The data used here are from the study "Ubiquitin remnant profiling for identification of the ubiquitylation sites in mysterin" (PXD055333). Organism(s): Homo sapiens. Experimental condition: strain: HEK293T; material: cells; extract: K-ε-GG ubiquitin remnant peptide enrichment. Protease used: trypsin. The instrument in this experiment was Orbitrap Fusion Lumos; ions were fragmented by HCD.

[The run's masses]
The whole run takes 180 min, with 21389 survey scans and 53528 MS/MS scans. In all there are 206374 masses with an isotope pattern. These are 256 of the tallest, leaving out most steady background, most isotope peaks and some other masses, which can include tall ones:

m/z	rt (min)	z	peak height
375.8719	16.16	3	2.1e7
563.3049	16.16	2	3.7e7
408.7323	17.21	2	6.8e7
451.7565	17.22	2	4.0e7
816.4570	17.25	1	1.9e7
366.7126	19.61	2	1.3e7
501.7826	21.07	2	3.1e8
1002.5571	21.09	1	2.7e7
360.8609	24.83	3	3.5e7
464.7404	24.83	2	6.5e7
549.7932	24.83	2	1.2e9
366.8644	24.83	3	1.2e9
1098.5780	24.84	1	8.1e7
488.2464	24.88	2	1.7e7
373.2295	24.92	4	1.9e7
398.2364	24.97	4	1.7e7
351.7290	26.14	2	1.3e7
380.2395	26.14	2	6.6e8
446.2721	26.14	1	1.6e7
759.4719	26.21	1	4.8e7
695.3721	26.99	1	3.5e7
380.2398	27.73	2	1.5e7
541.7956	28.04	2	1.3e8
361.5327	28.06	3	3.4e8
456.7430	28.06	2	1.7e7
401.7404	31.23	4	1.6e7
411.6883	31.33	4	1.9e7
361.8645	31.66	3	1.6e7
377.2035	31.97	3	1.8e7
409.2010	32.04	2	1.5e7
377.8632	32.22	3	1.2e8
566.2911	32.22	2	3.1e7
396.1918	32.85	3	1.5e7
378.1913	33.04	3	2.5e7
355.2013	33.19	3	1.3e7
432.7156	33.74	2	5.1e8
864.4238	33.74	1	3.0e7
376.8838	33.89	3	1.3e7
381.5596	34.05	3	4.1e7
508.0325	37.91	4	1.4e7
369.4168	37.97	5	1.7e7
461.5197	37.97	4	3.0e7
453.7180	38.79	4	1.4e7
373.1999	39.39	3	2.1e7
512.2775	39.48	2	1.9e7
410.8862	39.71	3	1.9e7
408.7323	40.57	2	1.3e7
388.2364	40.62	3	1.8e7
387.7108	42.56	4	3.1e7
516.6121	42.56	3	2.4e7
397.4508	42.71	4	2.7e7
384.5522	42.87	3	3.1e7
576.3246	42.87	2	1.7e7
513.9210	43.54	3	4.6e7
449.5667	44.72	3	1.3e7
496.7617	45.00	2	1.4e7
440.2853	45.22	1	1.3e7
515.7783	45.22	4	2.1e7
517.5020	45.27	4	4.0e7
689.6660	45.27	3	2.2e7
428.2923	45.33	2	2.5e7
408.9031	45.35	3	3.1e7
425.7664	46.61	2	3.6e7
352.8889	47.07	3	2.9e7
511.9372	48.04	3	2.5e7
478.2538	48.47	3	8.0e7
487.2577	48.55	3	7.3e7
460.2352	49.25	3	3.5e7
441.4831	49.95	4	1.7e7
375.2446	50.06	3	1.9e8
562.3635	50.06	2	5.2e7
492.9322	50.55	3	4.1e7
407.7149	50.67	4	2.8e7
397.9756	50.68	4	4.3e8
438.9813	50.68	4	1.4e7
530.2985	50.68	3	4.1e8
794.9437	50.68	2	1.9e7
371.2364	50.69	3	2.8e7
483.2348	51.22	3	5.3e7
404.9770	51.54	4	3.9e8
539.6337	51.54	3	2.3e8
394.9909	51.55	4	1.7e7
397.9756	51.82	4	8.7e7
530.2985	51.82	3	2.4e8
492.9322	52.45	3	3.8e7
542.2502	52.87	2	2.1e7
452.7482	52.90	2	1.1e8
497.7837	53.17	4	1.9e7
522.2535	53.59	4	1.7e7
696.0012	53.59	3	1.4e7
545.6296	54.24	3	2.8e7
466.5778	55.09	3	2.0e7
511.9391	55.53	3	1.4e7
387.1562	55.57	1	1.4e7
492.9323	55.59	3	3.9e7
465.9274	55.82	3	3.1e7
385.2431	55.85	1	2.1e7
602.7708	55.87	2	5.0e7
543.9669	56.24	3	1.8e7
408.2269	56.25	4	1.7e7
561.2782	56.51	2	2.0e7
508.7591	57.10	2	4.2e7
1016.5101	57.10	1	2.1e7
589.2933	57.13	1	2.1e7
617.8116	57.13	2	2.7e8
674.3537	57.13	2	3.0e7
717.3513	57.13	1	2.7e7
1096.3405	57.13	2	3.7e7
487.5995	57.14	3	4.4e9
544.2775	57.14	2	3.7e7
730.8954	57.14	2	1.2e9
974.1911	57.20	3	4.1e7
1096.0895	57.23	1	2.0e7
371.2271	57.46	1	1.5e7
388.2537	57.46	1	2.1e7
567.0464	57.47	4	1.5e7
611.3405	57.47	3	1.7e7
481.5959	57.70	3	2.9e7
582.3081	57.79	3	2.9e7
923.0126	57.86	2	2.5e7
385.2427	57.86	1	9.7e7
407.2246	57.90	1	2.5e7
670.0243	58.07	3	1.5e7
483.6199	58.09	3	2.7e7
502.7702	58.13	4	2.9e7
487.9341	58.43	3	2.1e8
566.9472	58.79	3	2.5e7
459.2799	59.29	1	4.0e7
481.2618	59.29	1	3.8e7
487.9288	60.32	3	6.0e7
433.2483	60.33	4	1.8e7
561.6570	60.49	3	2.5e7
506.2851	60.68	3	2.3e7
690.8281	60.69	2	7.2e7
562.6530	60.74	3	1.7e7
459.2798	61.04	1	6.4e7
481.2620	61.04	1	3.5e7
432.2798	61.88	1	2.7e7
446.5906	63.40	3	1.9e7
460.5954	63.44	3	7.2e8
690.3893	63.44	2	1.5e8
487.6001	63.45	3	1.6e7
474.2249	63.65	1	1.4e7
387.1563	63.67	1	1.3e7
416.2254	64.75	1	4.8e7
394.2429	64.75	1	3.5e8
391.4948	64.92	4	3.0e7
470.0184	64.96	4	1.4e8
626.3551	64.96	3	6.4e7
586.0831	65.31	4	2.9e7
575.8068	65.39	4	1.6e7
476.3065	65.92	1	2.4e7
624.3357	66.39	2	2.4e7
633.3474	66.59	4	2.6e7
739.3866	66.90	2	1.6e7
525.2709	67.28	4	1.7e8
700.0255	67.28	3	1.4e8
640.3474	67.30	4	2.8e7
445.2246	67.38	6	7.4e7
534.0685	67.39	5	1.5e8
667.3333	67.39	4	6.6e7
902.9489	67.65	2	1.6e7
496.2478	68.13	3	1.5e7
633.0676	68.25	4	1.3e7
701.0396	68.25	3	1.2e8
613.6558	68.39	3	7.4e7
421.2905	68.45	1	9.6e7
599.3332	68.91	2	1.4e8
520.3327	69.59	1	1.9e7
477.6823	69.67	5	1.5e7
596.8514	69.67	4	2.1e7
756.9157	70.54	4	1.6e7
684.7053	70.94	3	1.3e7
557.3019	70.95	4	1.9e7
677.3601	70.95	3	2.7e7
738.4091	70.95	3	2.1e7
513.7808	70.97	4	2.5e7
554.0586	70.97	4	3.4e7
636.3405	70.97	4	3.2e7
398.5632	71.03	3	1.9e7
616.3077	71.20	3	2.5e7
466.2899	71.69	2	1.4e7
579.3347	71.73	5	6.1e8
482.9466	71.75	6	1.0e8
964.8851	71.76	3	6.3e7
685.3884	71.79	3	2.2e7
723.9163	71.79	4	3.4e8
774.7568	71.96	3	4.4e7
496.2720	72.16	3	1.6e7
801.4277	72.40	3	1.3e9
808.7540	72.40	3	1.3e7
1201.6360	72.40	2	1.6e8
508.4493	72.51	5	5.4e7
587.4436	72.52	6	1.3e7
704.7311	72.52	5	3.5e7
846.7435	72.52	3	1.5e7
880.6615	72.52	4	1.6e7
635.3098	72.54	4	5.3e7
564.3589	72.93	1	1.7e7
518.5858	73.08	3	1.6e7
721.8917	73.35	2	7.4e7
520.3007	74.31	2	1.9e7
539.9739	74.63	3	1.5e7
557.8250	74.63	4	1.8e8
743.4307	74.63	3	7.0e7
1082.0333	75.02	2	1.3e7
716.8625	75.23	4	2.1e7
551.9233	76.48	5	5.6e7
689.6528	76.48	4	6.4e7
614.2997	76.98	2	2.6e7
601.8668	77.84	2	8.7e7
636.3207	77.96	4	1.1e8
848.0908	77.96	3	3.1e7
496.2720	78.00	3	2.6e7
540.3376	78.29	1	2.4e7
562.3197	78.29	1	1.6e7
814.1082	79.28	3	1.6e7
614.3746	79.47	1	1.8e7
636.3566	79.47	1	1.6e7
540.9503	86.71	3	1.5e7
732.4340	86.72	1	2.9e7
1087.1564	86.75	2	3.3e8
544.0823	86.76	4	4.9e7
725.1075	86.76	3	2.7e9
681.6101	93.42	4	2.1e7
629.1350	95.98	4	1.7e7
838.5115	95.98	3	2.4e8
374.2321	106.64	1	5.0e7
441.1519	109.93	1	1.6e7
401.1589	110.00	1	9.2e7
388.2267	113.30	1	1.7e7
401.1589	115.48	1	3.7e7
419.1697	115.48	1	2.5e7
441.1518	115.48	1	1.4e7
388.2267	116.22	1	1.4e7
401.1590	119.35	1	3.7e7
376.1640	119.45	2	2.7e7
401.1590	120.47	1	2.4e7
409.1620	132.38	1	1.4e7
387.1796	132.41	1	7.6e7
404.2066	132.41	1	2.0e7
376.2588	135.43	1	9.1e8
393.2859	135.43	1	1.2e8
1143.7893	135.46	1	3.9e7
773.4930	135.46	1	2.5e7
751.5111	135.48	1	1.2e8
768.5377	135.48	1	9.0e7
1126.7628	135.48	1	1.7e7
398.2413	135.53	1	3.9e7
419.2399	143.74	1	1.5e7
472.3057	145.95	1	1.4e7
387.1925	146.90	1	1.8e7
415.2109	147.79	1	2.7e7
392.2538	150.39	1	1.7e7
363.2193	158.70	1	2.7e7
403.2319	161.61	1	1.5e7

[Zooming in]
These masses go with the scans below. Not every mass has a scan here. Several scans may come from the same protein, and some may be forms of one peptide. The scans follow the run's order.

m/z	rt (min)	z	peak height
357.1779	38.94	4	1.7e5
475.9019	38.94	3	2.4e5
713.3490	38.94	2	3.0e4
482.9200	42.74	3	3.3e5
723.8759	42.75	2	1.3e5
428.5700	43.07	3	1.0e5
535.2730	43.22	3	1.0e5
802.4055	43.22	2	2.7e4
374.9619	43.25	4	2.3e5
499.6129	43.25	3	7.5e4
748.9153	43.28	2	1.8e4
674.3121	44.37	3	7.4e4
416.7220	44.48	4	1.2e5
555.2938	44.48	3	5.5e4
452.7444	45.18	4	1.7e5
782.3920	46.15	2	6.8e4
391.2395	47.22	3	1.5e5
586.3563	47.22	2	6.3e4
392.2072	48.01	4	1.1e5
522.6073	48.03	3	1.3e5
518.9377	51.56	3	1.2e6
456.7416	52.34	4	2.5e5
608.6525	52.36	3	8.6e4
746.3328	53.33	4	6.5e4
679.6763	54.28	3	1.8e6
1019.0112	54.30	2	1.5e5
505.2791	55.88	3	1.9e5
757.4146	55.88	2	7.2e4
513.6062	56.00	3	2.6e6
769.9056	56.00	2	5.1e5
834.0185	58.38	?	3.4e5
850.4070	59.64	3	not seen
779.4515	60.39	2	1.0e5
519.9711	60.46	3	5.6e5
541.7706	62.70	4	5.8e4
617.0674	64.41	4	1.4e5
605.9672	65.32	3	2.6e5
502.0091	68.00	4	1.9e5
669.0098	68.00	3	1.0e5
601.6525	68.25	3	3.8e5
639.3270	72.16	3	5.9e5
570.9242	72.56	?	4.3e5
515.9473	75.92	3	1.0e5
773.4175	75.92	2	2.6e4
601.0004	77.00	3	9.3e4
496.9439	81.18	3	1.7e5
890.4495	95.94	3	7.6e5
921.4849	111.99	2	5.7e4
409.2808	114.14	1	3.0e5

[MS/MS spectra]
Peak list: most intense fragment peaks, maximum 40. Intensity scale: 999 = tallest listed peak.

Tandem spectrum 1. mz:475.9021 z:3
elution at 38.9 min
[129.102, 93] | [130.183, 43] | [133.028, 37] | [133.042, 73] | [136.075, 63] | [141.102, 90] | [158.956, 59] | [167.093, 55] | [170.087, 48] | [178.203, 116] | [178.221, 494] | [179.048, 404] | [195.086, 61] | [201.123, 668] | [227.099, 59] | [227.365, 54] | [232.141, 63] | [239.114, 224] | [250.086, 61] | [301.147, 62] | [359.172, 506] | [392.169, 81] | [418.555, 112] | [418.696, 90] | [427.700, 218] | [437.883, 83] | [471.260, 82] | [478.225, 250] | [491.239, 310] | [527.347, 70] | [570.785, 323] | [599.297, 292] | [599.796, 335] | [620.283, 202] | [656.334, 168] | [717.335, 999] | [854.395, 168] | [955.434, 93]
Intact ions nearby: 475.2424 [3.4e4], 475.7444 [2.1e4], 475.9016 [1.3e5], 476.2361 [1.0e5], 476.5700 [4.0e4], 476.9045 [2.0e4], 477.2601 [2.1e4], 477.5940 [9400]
Possible peptides:
#1 DLK[GG]THPEVC[Carbamidomethyl]GR - 99%
Ions assigned:
  717.34 y6
  201.12 a2
  359.17 y6 2+
  599.80 y9 2+ M+1
  491.24 y4
  599.30 y9 2+
  478.23 y8 2+
  239.11 int TH
  427.70 y7 2+
  620.28 y5
  854.40 y7
  955.43 y8
  418.70 y7-H2O 2+
  471.26 b3
  392.17 y3
  133.04 imm. C(cam)
  232.14 y2

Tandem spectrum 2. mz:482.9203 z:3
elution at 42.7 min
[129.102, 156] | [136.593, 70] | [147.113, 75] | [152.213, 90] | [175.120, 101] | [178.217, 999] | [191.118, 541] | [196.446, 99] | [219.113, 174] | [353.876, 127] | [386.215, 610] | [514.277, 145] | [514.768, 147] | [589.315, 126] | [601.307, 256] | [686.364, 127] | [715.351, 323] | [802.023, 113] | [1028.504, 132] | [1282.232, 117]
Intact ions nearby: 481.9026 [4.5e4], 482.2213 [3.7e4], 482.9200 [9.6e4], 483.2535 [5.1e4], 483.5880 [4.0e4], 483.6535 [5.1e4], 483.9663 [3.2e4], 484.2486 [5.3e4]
Possible peptides:
#1 AFSLAK[GG]NSQPNR - 99%
Ions assigned:
  386.22 y3
  191.12 a2
  715.35 y6
  601.31 y5
  219.11 b2
  514.77 y8 2+
  514.28 y4
  175.12 y1

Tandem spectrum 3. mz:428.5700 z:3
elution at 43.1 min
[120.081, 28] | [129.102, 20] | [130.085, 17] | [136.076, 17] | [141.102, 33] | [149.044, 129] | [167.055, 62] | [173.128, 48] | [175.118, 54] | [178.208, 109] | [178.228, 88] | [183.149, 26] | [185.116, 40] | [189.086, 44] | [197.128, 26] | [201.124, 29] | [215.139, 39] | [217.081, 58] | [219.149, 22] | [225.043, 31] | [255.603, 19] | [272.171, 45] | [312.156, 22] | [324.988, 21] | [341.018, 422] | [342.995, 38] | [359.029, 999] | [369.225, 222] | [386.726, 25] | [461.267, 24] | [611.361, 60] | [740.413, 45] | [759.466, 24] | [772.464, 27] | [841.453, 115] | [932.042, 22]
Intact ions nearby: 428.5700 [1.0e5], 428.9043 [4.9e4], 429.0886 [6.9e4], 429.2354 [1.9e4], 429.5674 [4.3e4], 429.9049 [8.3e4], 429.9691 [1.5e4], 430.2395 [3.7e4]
Possible peptides:
#1 LSEITEK[GG]PPR - 99%
Ions assigned:
  369.23 y3
  841.45 y6
  611.36 y4
  175.12 y1
  173.13 a2
  740.41 y5
  272.17 y2
  185.12 y3 2+
  201.12 b2
  312.16 b3-H2O

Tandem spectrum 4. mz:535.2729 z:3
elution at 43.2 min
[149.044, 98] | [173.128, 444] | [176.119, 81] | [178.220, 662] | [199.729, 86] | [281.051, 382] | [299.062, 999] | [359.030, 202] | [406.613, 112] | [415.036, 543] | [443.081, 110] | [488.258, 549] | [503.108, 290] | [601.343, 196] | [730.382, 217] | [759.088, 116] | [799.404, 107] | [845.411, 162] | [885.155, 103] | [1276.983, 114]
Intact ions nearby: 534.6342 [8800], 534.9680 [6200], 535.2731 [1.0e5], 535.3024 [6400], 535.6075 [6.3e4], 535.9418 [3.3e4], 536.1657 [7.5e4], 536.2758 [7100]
Possible peptides:
#1 SLK[GG]STQDEINQAR - 90%
Ions assigned:
  488.26 y4
  173.13 a2
  730.38 y6
  601.34 y5
  845.41 y7

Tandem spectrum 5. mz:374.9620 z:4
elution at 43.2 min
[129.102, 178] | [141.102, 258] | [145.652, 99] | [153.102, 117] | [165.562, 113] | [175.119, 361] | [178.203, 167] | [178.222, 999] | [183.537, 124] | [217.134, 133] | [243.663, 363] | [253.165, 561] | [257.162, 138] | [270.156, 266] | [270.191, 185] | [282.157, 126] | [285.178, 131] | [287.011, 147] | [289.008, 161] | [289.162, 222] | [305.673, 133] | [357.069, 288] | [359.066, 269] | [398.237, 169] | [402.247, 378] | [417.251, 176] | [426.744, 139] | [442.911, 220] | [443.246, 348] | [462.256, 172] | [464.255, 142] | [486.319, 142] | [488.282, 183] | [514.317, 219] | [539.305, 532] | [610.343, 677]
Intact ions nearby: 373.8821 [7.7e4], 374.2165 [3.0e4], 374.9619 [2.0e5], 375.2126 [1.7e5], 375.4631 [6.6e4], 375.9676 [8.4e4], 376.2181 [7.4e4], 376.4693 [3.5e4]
Possible peptides:
#1 IRPFMK[GG]AHLNR - 99%
Ions assigned:
  610.34 y5
  253.17 b2-NH3
  539.31 y4
  402.25 y3
  175.12 y1
  270.16 y4 2+
  289.16 y2
  514.32 b4
  270.19 b2
  486.32 a4
  426.74 y6 2+
  305.67 y5 2+

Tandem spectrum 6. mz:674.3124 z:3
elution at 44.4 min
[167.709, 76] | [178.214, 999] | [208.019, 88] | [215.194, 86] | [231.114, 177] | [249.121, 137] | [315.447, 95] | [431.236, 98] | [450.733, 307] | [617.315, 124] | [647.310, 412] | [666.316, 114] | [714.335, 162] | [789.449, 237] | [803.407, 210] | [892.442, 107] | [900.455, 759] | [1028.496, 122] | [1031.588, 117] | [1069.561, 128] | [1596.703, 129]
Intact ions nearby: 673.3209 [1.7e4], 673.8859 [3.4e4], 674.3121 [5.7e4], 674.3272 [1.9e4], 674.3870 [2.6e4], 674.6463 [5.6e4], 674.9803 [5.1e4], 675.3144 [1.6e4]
Possible peptides:
#1 EFEEESK[GG]QPGVSEQQR - 90%
Ions assigned:
  900.46 y8
  647.31 y5
  450.73 y8 2+
  803.41 y7
  249.12 a2
  1028.50 y9
  431.24 y3

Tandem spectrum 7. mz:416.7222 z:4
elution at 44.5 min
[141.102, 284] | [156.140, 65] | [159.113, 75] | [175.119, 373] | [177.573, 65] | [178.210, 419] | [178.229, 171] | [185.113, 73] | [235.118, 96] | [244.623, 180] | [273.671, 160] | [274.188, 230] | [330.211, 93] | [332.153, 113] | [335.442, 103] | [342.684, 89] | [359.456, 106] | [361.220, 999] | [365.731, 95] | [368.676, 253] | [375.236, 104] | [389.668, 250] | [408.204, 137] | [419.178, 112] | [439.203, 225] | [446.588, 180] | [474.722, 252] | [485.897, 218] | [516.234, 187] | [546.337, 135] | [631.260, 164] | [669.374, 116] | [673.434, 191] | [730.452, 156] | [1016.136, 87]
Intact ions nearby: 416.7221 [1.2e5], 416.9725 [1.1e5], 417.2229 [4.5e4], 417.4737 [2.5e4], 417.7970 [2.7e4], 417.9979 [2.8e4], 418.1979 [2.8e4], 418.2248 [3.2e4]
Possible peptides:
#1 DPHSGHFVALK[GG]SVR - 99%
Ions assigned:
  361.22 y3
  175.12 y1
  474.72 b9 2+
  389.67 b7 2+
  274.19 y2
  439.20 b8 2+
  516.23 int PHSGH
  631.26 b6
  419.18 int HSGH

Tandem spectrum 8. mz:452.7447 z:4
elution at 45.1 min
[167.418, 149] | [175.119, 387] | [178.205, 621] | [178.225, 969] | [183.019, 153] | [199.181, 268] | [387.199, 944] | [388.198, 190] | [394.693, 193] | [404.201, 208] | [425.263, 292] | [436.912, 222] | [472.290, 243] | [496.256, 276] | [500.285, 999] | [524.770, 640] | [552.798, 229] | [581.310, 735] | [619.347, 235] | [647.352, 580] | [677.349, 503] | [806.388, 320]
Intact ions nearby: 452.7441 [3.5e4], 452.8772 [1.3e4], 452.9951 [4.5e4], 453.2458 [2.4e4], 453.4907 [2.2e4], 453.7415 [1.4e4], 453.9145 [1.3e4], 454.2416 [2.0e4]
Possible peptides:
#1 RTELFLK[GG]EHDHLR - 99%
Ions assigned:
  500.29 b4
  387.20 b3
  581.31 y8 2+
  524.77 y7 2+
  647.35 b5
  677.35 y5
  175.12 y1
  806.39 y6
  425.26 y3
  472.29 a4
  394.69 y6-H2O 2+

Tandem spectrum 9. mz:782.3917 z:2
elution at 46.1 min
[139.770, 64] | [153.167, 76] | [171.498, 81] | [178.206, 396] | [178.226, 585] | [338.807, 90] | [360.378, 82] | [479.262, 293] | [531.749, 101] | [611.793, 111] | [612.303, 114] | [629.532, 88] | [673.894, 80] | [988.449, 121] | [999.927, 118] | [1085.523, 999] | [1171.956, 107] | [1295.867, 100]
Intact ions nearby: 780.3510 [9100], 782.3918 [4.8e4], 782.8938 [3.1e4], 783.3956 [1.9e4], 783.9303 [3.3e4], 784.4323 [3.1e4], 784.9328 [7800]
Possible peptides: no reliable match

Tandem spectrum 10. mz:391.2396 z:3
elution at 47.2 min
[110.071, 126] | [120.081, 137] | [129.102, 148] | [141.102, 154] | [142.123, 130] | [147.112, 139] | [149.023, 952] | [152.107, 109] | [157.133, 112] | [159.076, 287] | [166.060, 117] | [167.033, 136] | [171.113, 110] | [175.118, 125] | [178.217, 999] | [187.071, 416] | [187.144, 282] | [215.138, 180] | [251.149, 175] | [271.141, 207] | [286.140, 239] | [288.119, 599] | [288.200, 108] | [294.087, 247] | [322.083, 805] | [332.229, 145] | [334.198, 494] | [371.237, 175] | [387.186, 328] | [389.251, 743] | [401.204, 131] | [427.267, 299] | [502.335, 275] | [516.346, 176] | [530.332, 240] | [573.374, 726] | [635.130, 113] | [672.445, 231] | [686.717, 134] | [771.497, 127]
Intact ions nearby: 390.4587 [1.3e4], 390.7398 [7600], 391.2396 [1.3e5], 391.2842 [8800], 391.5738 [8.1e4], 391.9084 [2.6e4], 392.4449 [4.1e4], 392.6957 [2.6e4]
Possible peptides:
#1 LTGEVVALK[GG]K - 99%
Ions assigned:
  389.25 y2
  573.37 y4
  288.12 int TGE
  387.19 int TGEV
  427.27 int ALK[GG]
  187.14 a2
  502.34 y3
  286.14 int GEV
  672.45 y5
  215.14 b2
  129.10 y1-H2O
  147.11 y1
  401.20 b4
  771.50 y6

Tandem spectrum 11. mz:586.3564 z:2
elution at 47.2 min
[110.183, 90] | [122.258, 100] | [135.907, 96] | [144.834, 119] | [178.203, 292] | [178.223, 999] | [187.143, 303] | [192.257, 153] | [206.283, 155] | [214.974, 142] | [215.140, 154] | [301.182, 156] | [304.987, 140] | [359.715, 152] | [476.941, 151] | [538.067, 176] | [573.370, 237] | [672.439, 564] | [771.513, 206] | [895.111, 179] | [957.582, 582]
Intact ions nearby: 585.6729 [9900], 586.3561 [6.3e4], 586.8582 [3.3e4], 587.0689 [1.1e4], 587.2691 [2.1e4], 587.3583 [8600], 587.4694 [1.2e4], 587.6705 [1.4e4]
The same neutral mass as scan 10, at another charge and at about the same time. The peaks in common include scan 10's b2, y4, y5 and y6.
Possible peptides:
#1 LTGEVVALK[GG]K - 60%
#2 LTGEVVALKK[GG] - 30%
Same sequence; the site is what is uncertain.
Ions assigned for the first candidate:
  957.58 y8
  672.44 y5
  187.14 a2
  573.37 y4
  771.51 y6
  215.14 b2

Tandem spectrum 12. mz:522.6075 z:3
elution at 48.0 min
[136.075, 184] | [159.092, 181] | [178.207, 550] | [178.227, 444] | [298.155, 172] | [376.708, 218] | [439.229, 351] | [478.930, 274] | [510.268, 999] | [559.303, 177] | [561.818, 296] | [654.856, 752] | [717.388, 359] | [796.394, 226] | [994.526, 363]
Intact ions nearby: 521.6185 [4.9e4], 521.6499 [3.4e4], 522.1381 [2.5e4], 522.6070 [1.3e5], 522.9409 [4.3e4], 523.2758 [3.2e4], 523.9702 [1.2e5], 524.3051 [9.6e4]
Possible peptides:
#1 EQWKELK[GG]ATYR - 99%
Ions assigned:
  510.27 y4
  654.86 y9 2+
  994.53 y7
  439.23 y3
  561.82 y8 2+
  796.39 b6-H2O
  376.71 y5 2+
  136.08 imm. Y
  159.09 imm. W

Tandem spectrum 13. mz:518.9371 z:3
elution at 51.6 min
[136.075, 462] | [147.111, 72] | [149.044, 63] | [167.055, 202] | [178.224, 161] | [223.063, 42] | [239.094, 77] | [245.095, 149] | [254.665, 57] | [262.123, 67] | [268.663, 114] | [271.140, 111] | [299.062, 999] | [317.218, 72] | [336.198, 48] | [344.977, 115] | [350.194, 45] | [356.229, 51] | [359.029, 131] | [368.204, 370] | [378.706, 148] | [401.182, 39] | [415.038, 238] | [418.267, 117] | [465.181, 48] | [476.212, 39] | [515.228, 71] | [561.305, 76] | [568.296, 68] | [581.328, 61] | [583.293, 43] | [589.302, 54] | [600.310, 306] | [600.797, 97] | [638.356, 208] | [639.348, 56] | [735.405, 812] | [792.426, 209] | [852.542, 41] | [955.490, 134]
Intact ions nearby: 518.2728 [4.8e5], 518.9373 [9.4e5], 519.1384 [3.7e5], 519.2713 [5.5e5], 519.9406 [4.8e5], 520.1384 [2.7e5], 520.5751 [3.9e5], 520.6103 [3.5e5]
Possible peptides:
#1 LK[GG]PM[Oxidation]YGPGYTGLK - 99%
Ions assigned:
  735.41 y7
  136.08 imm. Y
  368.20 y7 2+
  600.31 b4
  792.43 y8
  638.36 y6
  245.10 int PM[Oxidation]
  955.49 y9
  418.27 y4
  317.22 y3
  147.11 y1
  581.33 y5
  589.30 int PGYTGL
  356.23 b2
  465.18 int PM[Oxidation]YG
  583.29 b4-NH3
  476.21 int PGYTG

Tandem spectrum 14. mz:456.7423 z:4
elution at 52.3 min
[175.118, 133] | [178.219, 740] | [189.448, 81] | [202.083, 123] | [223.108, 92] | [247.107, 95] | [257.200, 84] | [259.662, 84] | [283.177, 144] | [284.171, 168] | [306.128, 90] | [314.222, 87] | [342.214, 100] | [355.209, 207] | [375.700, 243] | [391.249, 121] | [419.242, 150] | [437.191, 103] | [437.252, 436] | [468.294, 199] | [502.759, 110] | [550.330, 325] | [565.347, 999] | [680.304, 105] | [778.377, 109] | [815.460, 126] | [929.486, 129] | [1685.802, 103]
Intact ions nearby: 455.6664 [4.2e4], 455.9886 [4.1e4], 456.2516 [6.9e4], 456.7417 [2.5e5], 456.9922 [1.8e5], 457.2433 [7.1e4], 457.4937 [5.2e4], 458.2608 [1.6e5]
Possible peptides:
#1 QYYK[GG]VVNSYPLAHK - 90%
Ions assigned:
  565.35 y5
  355.21 y3
  468.29 y4
  284.17 y2
  419.24 int PLAH
  283.18 y5 2+
  929.49 y8
  680.30 b4-NH3

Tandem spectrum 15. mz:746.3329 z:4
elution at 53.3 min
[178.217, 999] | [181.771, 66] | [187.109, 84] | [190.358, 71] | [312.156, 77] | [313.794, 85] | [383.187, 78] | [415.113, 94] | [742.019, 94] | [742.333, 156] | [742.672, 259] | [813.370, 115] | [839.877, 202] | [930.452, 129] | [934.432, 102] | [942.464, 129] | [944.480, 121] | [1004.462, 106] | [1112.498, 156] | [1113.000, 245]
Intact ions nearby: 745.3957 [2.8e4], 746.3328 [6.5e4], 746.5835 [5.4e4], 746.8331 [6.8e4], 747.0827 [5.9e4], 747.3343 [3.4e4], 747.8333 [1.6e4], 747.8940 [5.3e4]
Possible peptides:
#1 SNDDLDVSESK[GG]GC[Carbamidomethyl]MEEKPQEVQTSR - 55%
#2 something else - 45%
Ions assigned:
  1113.00 y18 2+ M+1
  839.88 y14 2+
  1112.50 y18 2+
  944.48 y8
  813.37 y20 3+
  1004.46 y16 2+
  415.11 b4-NH3

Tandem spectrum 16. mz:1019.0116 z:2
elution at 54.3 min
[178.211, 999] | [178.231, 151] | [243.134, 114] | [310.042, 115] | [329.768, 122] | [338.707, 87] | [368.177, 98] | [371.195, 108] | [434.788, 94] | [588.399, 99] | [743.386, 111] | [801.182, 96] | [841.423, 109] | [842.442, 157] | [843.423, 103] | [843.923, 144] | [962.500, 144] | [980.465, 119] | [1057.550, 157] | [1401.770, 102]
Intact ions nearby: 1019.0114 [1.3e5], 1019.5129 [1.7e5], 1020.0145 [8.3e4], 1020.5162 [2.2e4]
Possible peptides:
#1 LEQTQK[GG]SKPVFSESLSD - 85%
#2 LEQTQKSK[GG]PVFSESLSD - 5%
Same sequence; the site is what is uncertain.
Ions assigned for the first candidate:
  842.44 b6
  843.92 b14-NH3 2+
  980.47 y9
  243.13 b2
  371.20 b3
  843.42 b14-H2O 2+

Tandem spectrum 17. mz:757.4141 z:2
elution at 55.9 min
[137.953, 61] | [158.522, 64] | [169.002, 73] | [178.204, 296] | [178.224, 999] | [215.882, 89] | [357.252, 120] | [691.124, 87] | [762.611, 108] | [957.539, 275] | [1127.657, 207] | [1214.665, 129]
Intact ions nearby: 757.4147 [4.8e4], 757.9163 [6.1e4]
Possible peptides:
#1 ADLSGITK[GG]EQPLK - 90%
Ions assigned:
  957.54 y7
  1127.66 y9
  1214.67 y10
  357.25 y3

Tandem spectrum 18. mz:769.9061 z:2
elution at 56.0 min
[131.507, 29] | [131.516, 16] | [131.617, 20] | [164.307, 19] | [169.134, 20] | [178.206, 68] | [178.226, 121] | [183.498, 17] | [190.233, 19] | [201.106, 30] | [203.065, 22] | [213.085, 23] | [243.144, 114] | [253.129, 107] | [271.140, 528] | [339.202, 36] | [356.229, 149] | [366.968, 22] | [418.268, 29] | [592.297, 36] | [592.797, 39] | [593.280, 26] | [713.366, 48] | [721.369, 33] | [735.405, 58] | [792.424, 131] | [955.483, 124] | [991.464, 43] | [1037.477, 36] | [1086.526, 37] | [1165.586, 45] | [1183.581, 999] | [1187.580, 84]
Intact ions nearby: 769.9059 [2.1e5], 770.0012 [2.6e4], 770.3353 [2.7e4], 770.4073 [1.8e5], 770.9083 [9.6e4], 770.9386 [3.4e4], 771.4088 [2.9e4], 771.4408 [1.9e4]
Relative to scan 13, the neutral mass is about 15.99 Da lighter. Shared peaks include that scan's b2, y4, y7, y8 and y9.
Possible peptides:
#1 LK[GG]PMYGPGYTGLK - 99%
Ions assigned:
  1183.58 y11
  356.23 b2
  792.42 y8
  955.48 y9
  735.41 y7
  713.37 y12 2+
  1165.59 y11-H2O
  592.80 y11 2+ M+1
  1086.53 y10
  592.30 y11 2+
  339.20 b2-NH3
  418.27 y4

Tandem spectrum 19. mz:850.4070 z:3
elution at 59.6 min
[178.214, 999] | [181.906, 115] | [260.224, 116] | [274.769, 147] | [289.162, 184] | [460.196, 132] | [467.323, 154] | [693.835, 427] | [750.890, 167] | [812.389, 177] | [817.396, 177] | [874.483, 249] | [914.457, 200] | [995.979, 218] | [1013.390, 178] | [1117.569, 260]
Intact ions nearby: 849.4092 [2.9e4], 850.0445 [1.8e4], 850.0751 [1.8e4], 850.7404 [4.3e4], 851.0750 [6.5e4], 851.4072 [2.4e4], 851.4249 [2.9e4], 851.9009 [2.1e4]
Possible peptides:
#1 VGC[Carbamidomethyl]K[GG]YQAEIPDRLVEGESDNR - 60%
#2 something else - 40%
Ions assigned:
  693.84 y12 2+
  995.98 y17 2+
  914.46 y16 2+
  289.16 y2
  460.20 int GC[Carbamidomethyl]K[GG]

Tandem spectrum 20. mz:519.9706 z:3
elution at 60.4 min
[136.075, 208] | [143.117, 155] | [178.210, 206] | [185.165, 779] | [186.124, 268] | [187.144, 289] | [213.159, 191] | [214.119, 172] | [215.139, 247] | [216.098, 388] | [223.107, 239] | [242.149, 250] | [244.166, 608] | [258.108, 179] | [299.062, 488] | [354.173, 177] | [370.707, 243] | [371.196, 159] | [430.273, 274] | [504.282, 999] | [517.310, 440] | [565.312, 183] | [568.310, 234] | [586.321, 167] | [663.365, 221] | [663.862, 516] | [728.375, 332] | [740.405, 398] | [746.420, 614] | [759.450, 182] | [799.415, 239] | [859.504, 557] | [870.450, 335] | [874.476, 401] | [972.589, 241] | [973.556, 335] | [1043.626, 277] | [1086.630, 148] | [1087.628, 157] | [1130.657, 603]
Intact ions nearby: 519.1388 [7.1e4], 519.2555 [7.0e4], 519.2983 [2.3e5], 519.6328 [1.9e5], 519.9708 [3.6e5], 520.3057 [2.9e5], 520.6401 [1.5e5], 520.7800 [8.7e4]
Possible peptides:
#1 ITNVSAIIK[GG]PYPK - 99%
Ions assigned:
  504.28 y4
  746.42 y5
  244.17 y2
  1130.66 y9
  859.50 y6
  216.10 int TN
  187.14 a2
  1043.63 y8
  186.12 int NV-CO
  215.14 b2
  972.59 y7
  568.31 b6-H2O
  136.08 imm. Y
  214.12 int NV
  586.32 b6

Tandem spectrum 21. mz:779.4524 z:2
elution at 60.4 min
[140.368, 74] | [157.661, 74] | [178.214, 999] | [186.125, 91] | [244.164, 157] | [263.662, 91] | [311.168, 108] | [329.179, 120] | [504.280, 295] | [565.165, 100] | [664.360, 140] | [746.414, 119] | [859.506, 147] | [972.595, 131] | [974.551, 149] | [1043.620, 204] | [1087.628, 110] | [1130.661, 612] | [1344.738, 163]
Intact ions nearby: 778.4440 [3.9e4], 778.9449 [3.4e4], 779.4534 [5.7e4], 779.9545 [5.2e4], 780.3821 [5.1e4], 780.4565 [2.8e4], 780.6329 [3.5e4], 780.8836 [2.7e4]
The same neutral mass as scan 20, in a different charge state and at about the same time. Shared peaks include scan 20's y2, y4, y5, y6, y7, y8 and y9.
Possible peptides:
#1 ITNVSAIIK[GG]PYPK - 99%
Ions assigned:
  1130.66 y9
  504.28 y4
  1043.62 y8
  244.16 y2
  859.51 y6
  972.60 y7
  329.18 b3
  746.41 y5
  311.17 b3-H2O

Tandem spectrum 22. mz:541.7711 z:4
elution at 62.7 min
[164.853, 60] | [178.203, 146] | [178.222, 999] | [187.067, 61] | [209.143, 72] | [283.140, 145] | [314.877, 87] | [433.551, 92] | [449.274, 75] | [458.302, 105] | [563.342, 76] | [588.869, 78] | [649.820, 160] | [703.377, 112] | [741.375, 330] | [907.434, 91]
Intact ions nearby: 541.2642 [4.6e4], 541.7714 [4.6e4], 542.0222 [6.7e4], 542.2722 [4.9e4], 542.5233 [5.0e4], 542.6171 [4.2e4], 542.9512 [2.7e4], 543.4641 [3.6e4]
Possible peptides:
#1 FAK[GG]EIYPGQFQPSLC[Carbamidomethyl]HK - 60%
#2 something else - 40%
Ions assigned:
  741.38 y6
  649.82 y11 2+
  283.14 int PGQ
  703.38 b5
  433.55 y11 3+

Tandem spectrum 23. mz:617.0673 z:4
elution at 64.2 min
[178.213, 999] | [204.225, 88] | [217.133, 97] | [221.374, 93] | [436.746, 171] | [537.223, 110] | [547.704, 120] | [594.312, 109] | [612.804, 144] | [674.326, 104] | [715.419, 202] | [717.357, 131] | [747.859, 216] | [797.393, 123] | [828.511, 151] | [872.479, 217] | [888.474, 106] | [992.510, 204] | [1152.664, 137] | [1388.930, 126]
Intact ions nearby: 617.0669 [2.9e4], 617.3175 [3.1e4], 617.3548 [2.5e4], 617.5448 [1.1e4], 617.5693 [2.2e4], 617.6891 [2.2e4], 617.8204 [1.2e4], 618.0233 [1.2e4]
Possible peptides:
#1 K[GG]GFGDPFSGKDPFVPSSAAKPSK - 45%
#2 KGFGDPFSGK[GG]DPFVPSSAAKPSK - 10%
#3 something else - 45%
Same sequence; the site is what is uncertain.
Ions assigned for the first candidate:
  872.48 y9
  747.86 b13 2+
  436.75 y9 2+
  797.39 b14 2+
  674.33 b12 2+

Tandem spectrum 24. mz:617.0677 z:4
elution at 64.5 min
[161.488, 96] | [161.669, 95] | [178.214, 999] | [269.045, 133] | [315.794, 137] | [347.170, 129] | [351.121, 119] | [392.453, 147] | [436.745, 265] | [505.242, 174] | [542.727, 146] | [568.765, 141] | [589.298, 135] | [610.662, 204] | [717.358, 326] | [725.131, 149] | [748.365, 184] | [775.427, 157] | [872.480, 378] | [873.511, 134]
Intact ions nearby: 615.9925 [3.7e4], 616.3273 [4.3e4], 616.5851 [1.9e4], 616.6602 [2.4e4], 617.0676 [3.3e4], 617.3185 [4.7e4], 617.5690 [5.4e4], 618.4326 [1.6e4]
Possible peptides:
#1 KGFGDPFSGK[GG]DPFVPSSAAKPSK - 55%
#2 K[GG]GFGDPFSGKDPFVPSSAAKPSK - 5%
#3 something else - 40%
Same sequence; the site is what is uncertain.
Ions assigned for the first candidate:
  872.48 y9
  436.75 y9 2+
  505.24 b5
  775.43 y8

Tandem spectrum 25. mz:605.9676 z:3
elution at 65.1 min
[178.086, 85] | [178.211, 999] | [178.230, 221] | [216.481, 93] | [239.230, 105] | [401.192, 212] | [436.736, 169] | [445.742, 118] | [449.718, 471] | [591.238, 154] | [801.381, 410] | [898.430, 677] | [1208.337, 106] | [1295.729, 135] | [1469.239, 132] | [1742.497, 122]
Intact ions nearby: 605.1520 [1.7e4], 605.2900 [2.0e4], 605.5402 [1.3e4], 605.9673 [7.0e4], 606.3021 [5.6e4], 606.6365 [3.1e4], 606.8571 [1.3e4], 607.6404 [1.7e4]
Possible peptides:
#1 QDFSK[GG]VVPPLDEDGR - 60%
#2 something else - 40%
Ions assigned:
  898.43 y8
  449.72 y8 2+
  801.38 y7
  401.19 y7 2+
  591.24 y5

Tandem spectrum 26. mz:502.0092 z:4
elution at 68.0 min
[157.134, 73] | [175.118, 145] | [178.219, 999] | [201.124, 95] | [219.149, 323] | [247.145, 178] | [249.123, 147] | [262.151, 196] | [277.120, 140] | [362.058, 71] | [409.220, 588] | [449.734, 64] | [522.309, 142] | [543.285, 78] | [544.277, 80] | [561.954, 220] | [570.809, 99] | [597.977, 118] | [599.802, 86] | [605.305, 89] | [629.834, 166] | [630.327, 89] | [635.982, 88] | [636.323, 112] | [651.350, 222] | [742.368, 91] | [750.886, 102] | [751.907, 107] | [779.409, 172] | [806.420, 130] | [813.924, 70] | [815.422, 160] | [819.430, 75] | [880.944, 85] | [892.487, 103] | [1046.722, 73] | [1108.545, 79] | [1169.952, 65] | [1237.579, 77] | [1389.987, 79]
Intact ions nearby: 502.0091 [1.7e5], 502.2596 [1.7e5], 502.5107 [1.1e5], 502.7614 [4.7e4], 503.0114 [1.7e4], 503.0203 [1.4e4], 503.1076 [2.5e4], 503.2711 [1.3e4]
Possible peptides:
#1 VFEEK[GG]TQHLQELFSR - 99%
Ions assigned:
  409.22 y3
  219.15 a2
  651.35 y5
  262.15 y2
  247.15 b2
  779.41 y6
  629.83 y10 2+
  815.42 y12 2+
  249.12 int FE-CO
  175.12 y1
  522.31 y4
  277.12 int FE
  806.42 y12-H2O 2+
  892.49 y7
  750.89 y11 2+
  742.37 b11 2+
  605.31 b9-NH3 2+
  635.98 y14 3+

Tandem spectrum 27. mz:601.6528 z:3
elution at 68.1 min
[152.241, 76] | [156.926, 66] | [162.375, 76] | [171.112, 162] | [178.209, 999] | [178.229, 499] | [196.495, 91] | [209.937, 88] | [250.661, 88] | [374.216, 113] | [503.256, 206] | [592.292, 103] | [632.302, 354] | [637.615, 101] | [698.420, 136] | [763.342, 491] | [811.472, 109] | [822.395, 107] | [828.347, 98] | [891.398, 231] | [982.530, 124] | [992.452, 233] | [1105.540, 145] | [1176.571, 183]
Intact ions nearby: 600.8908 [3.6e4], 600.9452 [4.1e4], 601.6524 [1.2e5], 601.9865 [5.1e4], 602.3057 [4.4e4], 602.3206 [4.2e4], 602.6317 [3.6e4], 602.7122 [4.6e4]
Possible peptides:
#1 IGLTK[GG]ALTQMEEAQR - 99%
Ions assigned:
  763.34 y6
  632.30 y5
  992.45 y8
  891.40 y7
  503.26 y4
  1176.57 y10
  171.11 b2
  1105.54 y9
  698.42 b6
  374.22 y3

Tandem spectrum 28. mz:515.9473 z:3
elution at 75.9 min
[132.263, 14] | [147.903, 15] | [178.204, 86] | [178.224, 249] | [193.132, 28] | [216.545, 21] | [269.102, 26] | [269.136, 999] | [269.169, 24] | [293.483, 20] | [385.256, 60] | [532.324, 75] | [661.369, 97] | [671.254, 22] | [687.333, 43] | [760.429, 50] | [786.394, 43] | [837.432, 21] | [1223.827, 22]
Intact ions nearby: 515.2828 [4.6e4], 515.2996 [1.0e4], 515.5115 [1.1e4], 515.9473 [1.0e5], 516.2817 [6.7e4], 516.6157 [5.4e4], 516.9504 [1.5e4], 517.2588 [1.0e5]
Possible peptides:
#1 DK[GG]LDTVVEFPIR - 90%
Ions assigned:
  661.37 y5
  532.32 y4
  385.26 y3
  760.43 y6
  786.39 b6
  687.33 b5
  193.13 y3 2+

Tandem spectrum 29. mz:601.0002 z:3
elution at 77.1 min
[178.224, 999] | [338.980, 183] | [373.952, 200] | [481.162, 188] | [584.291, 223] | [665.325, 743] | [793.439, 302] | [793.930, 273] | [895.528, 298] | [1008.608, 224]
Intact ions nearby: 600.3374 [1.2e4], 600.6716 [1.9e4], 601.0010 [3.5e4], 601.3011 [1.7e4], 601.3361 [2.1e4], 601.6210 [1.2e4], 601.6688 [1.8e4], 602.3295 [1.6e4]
Possible peptides:
#1 SK[GG]LLPELLQPYTER - 60%
#2 something else - 40%
Ions assigned:
  665.33 y5
  895.53 b7
  1008.61 b8

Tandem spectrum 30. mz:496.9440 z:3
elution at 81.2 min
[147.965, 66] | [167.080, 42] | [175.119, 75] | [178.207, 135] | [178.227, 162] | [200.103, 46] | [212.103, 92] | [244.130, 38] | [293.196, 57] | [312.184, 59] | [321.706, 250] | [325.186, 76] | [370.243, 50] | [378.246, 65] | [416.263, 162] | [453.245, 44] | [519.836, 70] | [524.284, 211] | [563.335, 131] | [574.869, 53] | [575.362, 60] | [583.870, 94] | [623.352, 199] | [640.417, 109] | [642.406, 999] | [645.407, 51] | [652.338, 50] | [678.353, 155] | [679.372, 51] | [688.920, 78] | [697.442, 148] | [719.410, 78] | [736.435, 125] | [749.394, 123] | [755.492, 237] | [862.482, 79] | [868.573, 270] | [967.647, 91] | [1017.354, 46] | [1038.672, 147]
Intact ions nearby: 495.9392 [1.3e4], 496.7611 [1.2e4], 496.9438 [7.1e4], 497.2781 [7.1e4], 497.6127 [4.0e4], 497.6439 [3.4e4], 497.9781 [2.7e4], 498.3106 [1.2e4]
Possible peptides:
#1 DGVLK[GG]LADFGLAR - 99%
Ions assigned:
  416.26 y4
  678.35 y6
  563.34 y5
  749.39 y7
  862.48 y8
  175.12 y1
  244.13 a3

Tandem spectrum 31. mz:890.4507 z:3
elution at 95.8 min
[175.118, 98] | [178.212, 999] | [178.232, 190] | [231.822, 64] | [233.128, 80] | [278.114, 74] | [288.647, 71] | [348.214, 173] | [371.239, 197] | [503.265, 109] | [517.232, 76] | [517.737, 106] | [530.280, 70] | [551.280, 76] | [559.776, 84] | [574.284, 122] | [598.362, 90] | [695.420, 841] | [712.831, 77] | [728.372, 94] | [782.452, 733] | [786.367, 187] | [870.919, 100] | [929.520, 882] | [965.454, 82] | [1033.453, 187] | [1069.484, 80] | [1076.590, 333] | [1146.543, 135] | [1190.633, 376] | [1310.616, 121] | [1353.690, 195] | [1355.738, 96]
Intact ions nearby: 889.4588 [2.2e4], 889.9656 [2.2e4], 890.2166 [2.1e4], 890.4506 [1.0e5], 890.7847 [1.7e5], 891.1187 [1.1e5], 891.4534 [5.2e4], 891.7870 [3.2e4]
Possible peptides:
#1 GLPYK[GG]ATENDIYNFFSPLNPVR - 90%
Ions assigned:
  929.52 y8
  695.42 y6
  782.45 y7
  1190.63 y10
  1076.59 y9
  371.24 y3
  1353.69 y11
  348.21 y6 2+
  503.27 int PYK[GG]
  870.92 b14 2+
  175.12 y1
  598.36 y5
  278.11 int YN
  530.28 y9-NH3 2+

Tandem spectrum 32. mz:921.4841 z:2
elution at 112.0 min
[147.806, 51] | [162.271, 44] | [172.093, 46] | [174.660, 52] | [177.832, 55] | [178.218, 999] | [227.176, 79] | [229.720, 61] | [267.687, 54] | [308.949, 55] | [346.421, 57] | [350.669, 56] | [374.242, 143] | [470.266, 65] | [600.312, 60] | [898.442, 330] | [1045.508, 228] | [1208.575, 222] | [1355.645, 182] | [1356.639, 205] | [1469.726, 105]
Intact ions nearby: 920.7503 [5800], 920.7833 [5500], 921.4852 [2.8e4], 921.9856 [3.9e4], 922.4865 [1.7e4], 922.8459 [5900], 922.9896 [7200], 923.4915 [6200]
Possible peptides:
#1 ILFLFYFPAAYYASR - 90%
Ions assigned:
  898.44 y8
  1045.51 y9
  1208.58 y10
  1356.64 y11 M+1
  1355.65 y11
  374.24 b3
  227.18 b2

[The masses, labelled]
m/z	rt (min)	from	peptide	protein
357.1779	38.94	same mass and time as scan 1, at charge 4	DLK[GG]THPEVC[Carbamidomethyl]GR	TRAFD1
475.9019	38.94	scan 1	DLK[GG]THPEVC[Carbamidomethyl]GR	TRAFD1
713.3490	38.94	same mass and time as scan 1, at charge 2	DLK[GG]THPEVC[Carbamidomethyl]GR	TRAFD1
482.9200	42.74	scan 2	AFSLAK[GG]NSQPNR	CDK9
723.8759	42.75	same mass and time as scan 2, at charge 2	AFSLAK[GG]NSQPNR	CDK9
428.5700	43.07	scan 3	LSEITEK[GG]PPR	SIRT1
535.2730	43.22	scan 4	SLK[GG]STQDEINQAR	EPS15L1
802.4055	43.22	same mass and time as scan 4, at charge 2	SLK[GG]STQDEINQAR	EPS15L1
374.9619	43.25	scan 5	IRPFMK[GG]AHLNR	UBLCP1
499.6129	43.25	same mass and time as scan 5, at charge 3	IRPFMK[GG]AHLNR	UBLCP1
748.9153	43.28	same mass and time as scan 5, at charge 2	IRPFMK[GG]AHLNR	UBLCP1
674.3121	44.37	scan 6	EFEEESK[GG]QPGVSEQQR	MTA2
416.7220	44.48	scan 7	DPHSGHFVALK[GG]SVR	CDK4
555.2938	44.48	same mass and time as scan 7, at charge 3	DPHSGHFVALK[GG]SVR	CDK4
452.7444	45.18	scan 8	RTELFLK[GG]EHDHLR	GOSR1
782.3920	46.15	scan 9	unlabelled	-
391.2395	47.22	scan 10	LTGEVVALK[GG]K	CDK2
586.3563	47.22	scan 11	LTGEVVALK[GG]K (site uncertain)	CDK2
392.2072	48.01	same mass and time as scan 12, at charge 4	EQWKELK[GG]ATYR	ZWINT
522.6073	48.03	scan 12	EQWKELK[GG]ATYR	ZWINT
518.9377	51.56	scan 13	LK[GG]PM[Oxidation]YGPGYTGLK	USP13
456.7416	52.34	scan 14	QYYK[GG]VVNSYPLAHK	DDX20
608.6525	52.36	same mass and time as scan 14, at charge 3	QYYK[GG]VVNSYPLAHK	DDX20
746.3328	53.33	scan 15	SNDDLDVSESK[GG]GC[Carbamidomethyl]MEEKPQEVQTSR (uncertain)	SIRT1, if the peptide is right
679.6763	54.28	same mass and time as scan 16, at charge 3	LEQTQK[GG]SKPVFSESLSD (site uncertain)	TIMM8A
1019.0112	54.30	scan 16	LEQTQK[GG]SKPVFSESLSD (site uncertain)	TIMM8A
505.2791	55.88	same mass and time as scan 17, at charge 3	ADLSGITK[GG]EQPLK	SERPINA1 of Bos taurus, a contaminant
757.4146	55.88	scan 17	ADLSGITK[GG]EQPLK	SERPINA1 of Bos taurus, a contaminant
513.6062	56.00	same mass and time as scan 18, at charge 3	LK[GG]PMYGPGYTGLK	USP13
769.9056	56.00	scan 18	LK[GG]PMYGPGYTGLK	USP13
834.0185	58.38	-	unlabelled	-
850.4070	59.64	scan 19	VGC[Carbamidomethyl]K[GG]YQAEIPDRLVEGESDNR (uncertain)	MTA2, if the peptide is right
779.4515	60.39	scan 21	ITNVSAIIK[GG]PYPK	PI4KA
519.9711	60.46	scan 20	ITNVSAIIK[GG]PYPK	PI4KA
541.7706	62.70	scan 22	FAK[GG]EIYPGQFQPSLC[Carbamidomethyl]HK (uncertain)	SIRT1, if the peptide is right
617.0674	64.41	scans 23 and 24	KGFGDPFSGK[GG]DPFVPSSAAKPSK (uncertain)	EPS15L1, if the peptide is right
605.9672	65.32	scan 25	QDFSK[GG]VVPPLDEDGR (uncertain)	CDK2, if the peptide is right
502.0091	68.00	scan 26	VFEEK[GG]TQHLQELFSR	DDX20
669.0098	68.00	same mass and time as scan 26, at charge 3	VFEEK[GG]TQHLQELFSR	DDX20
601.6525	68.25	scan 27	IGLTK[GG]ALTQMEEAQR	ZWINT
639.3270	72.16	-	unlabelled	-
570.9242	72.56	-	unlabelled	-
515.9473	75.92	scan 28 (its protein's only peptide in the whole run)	DK[GG]LDTVVEFPIR	USP4 (rests on one peptide)
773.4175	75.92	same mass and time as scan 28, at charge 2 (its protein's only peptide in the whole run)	DK[GG]LDTVVEFPIR	USP4 (rests on one peptide)
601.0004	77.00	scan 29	SK[GG]LLPELLQPYTER (uncertain)	COASY, if the peptide is right
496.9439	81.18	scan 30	DGVLK[GG]LADFGLAR	CDK9
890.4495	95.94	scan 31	GLPYK[GG]ATENDIYNFFSPLNPVR	HNRNPF
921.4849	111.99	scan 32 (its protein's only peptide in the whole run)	ILFLFYFPAAYYASR	G6PC3 (rests on one peptide)
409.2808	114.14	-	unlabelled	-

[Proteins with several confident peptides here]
- Scans 2 and 30: 2 peptides of Cyclin-dependent kinase 9 (CDK9, P50750). These scans cover residues 160-184 of its 372 residues.
- Scans 12 and 27: 2 peptides of Outer kinetochore KNL1 complex subunit ZWINT (ZWINT, O95229). These scans cover residues 94-104 and 112-126 of its 277 residues.
- Scans 14 and 26: 2 peptides of Probable ATP-dependent RNA helicase DDX20 (DDX20, Q9UHI6). These scans cover residues 278-306 of its 824 residues.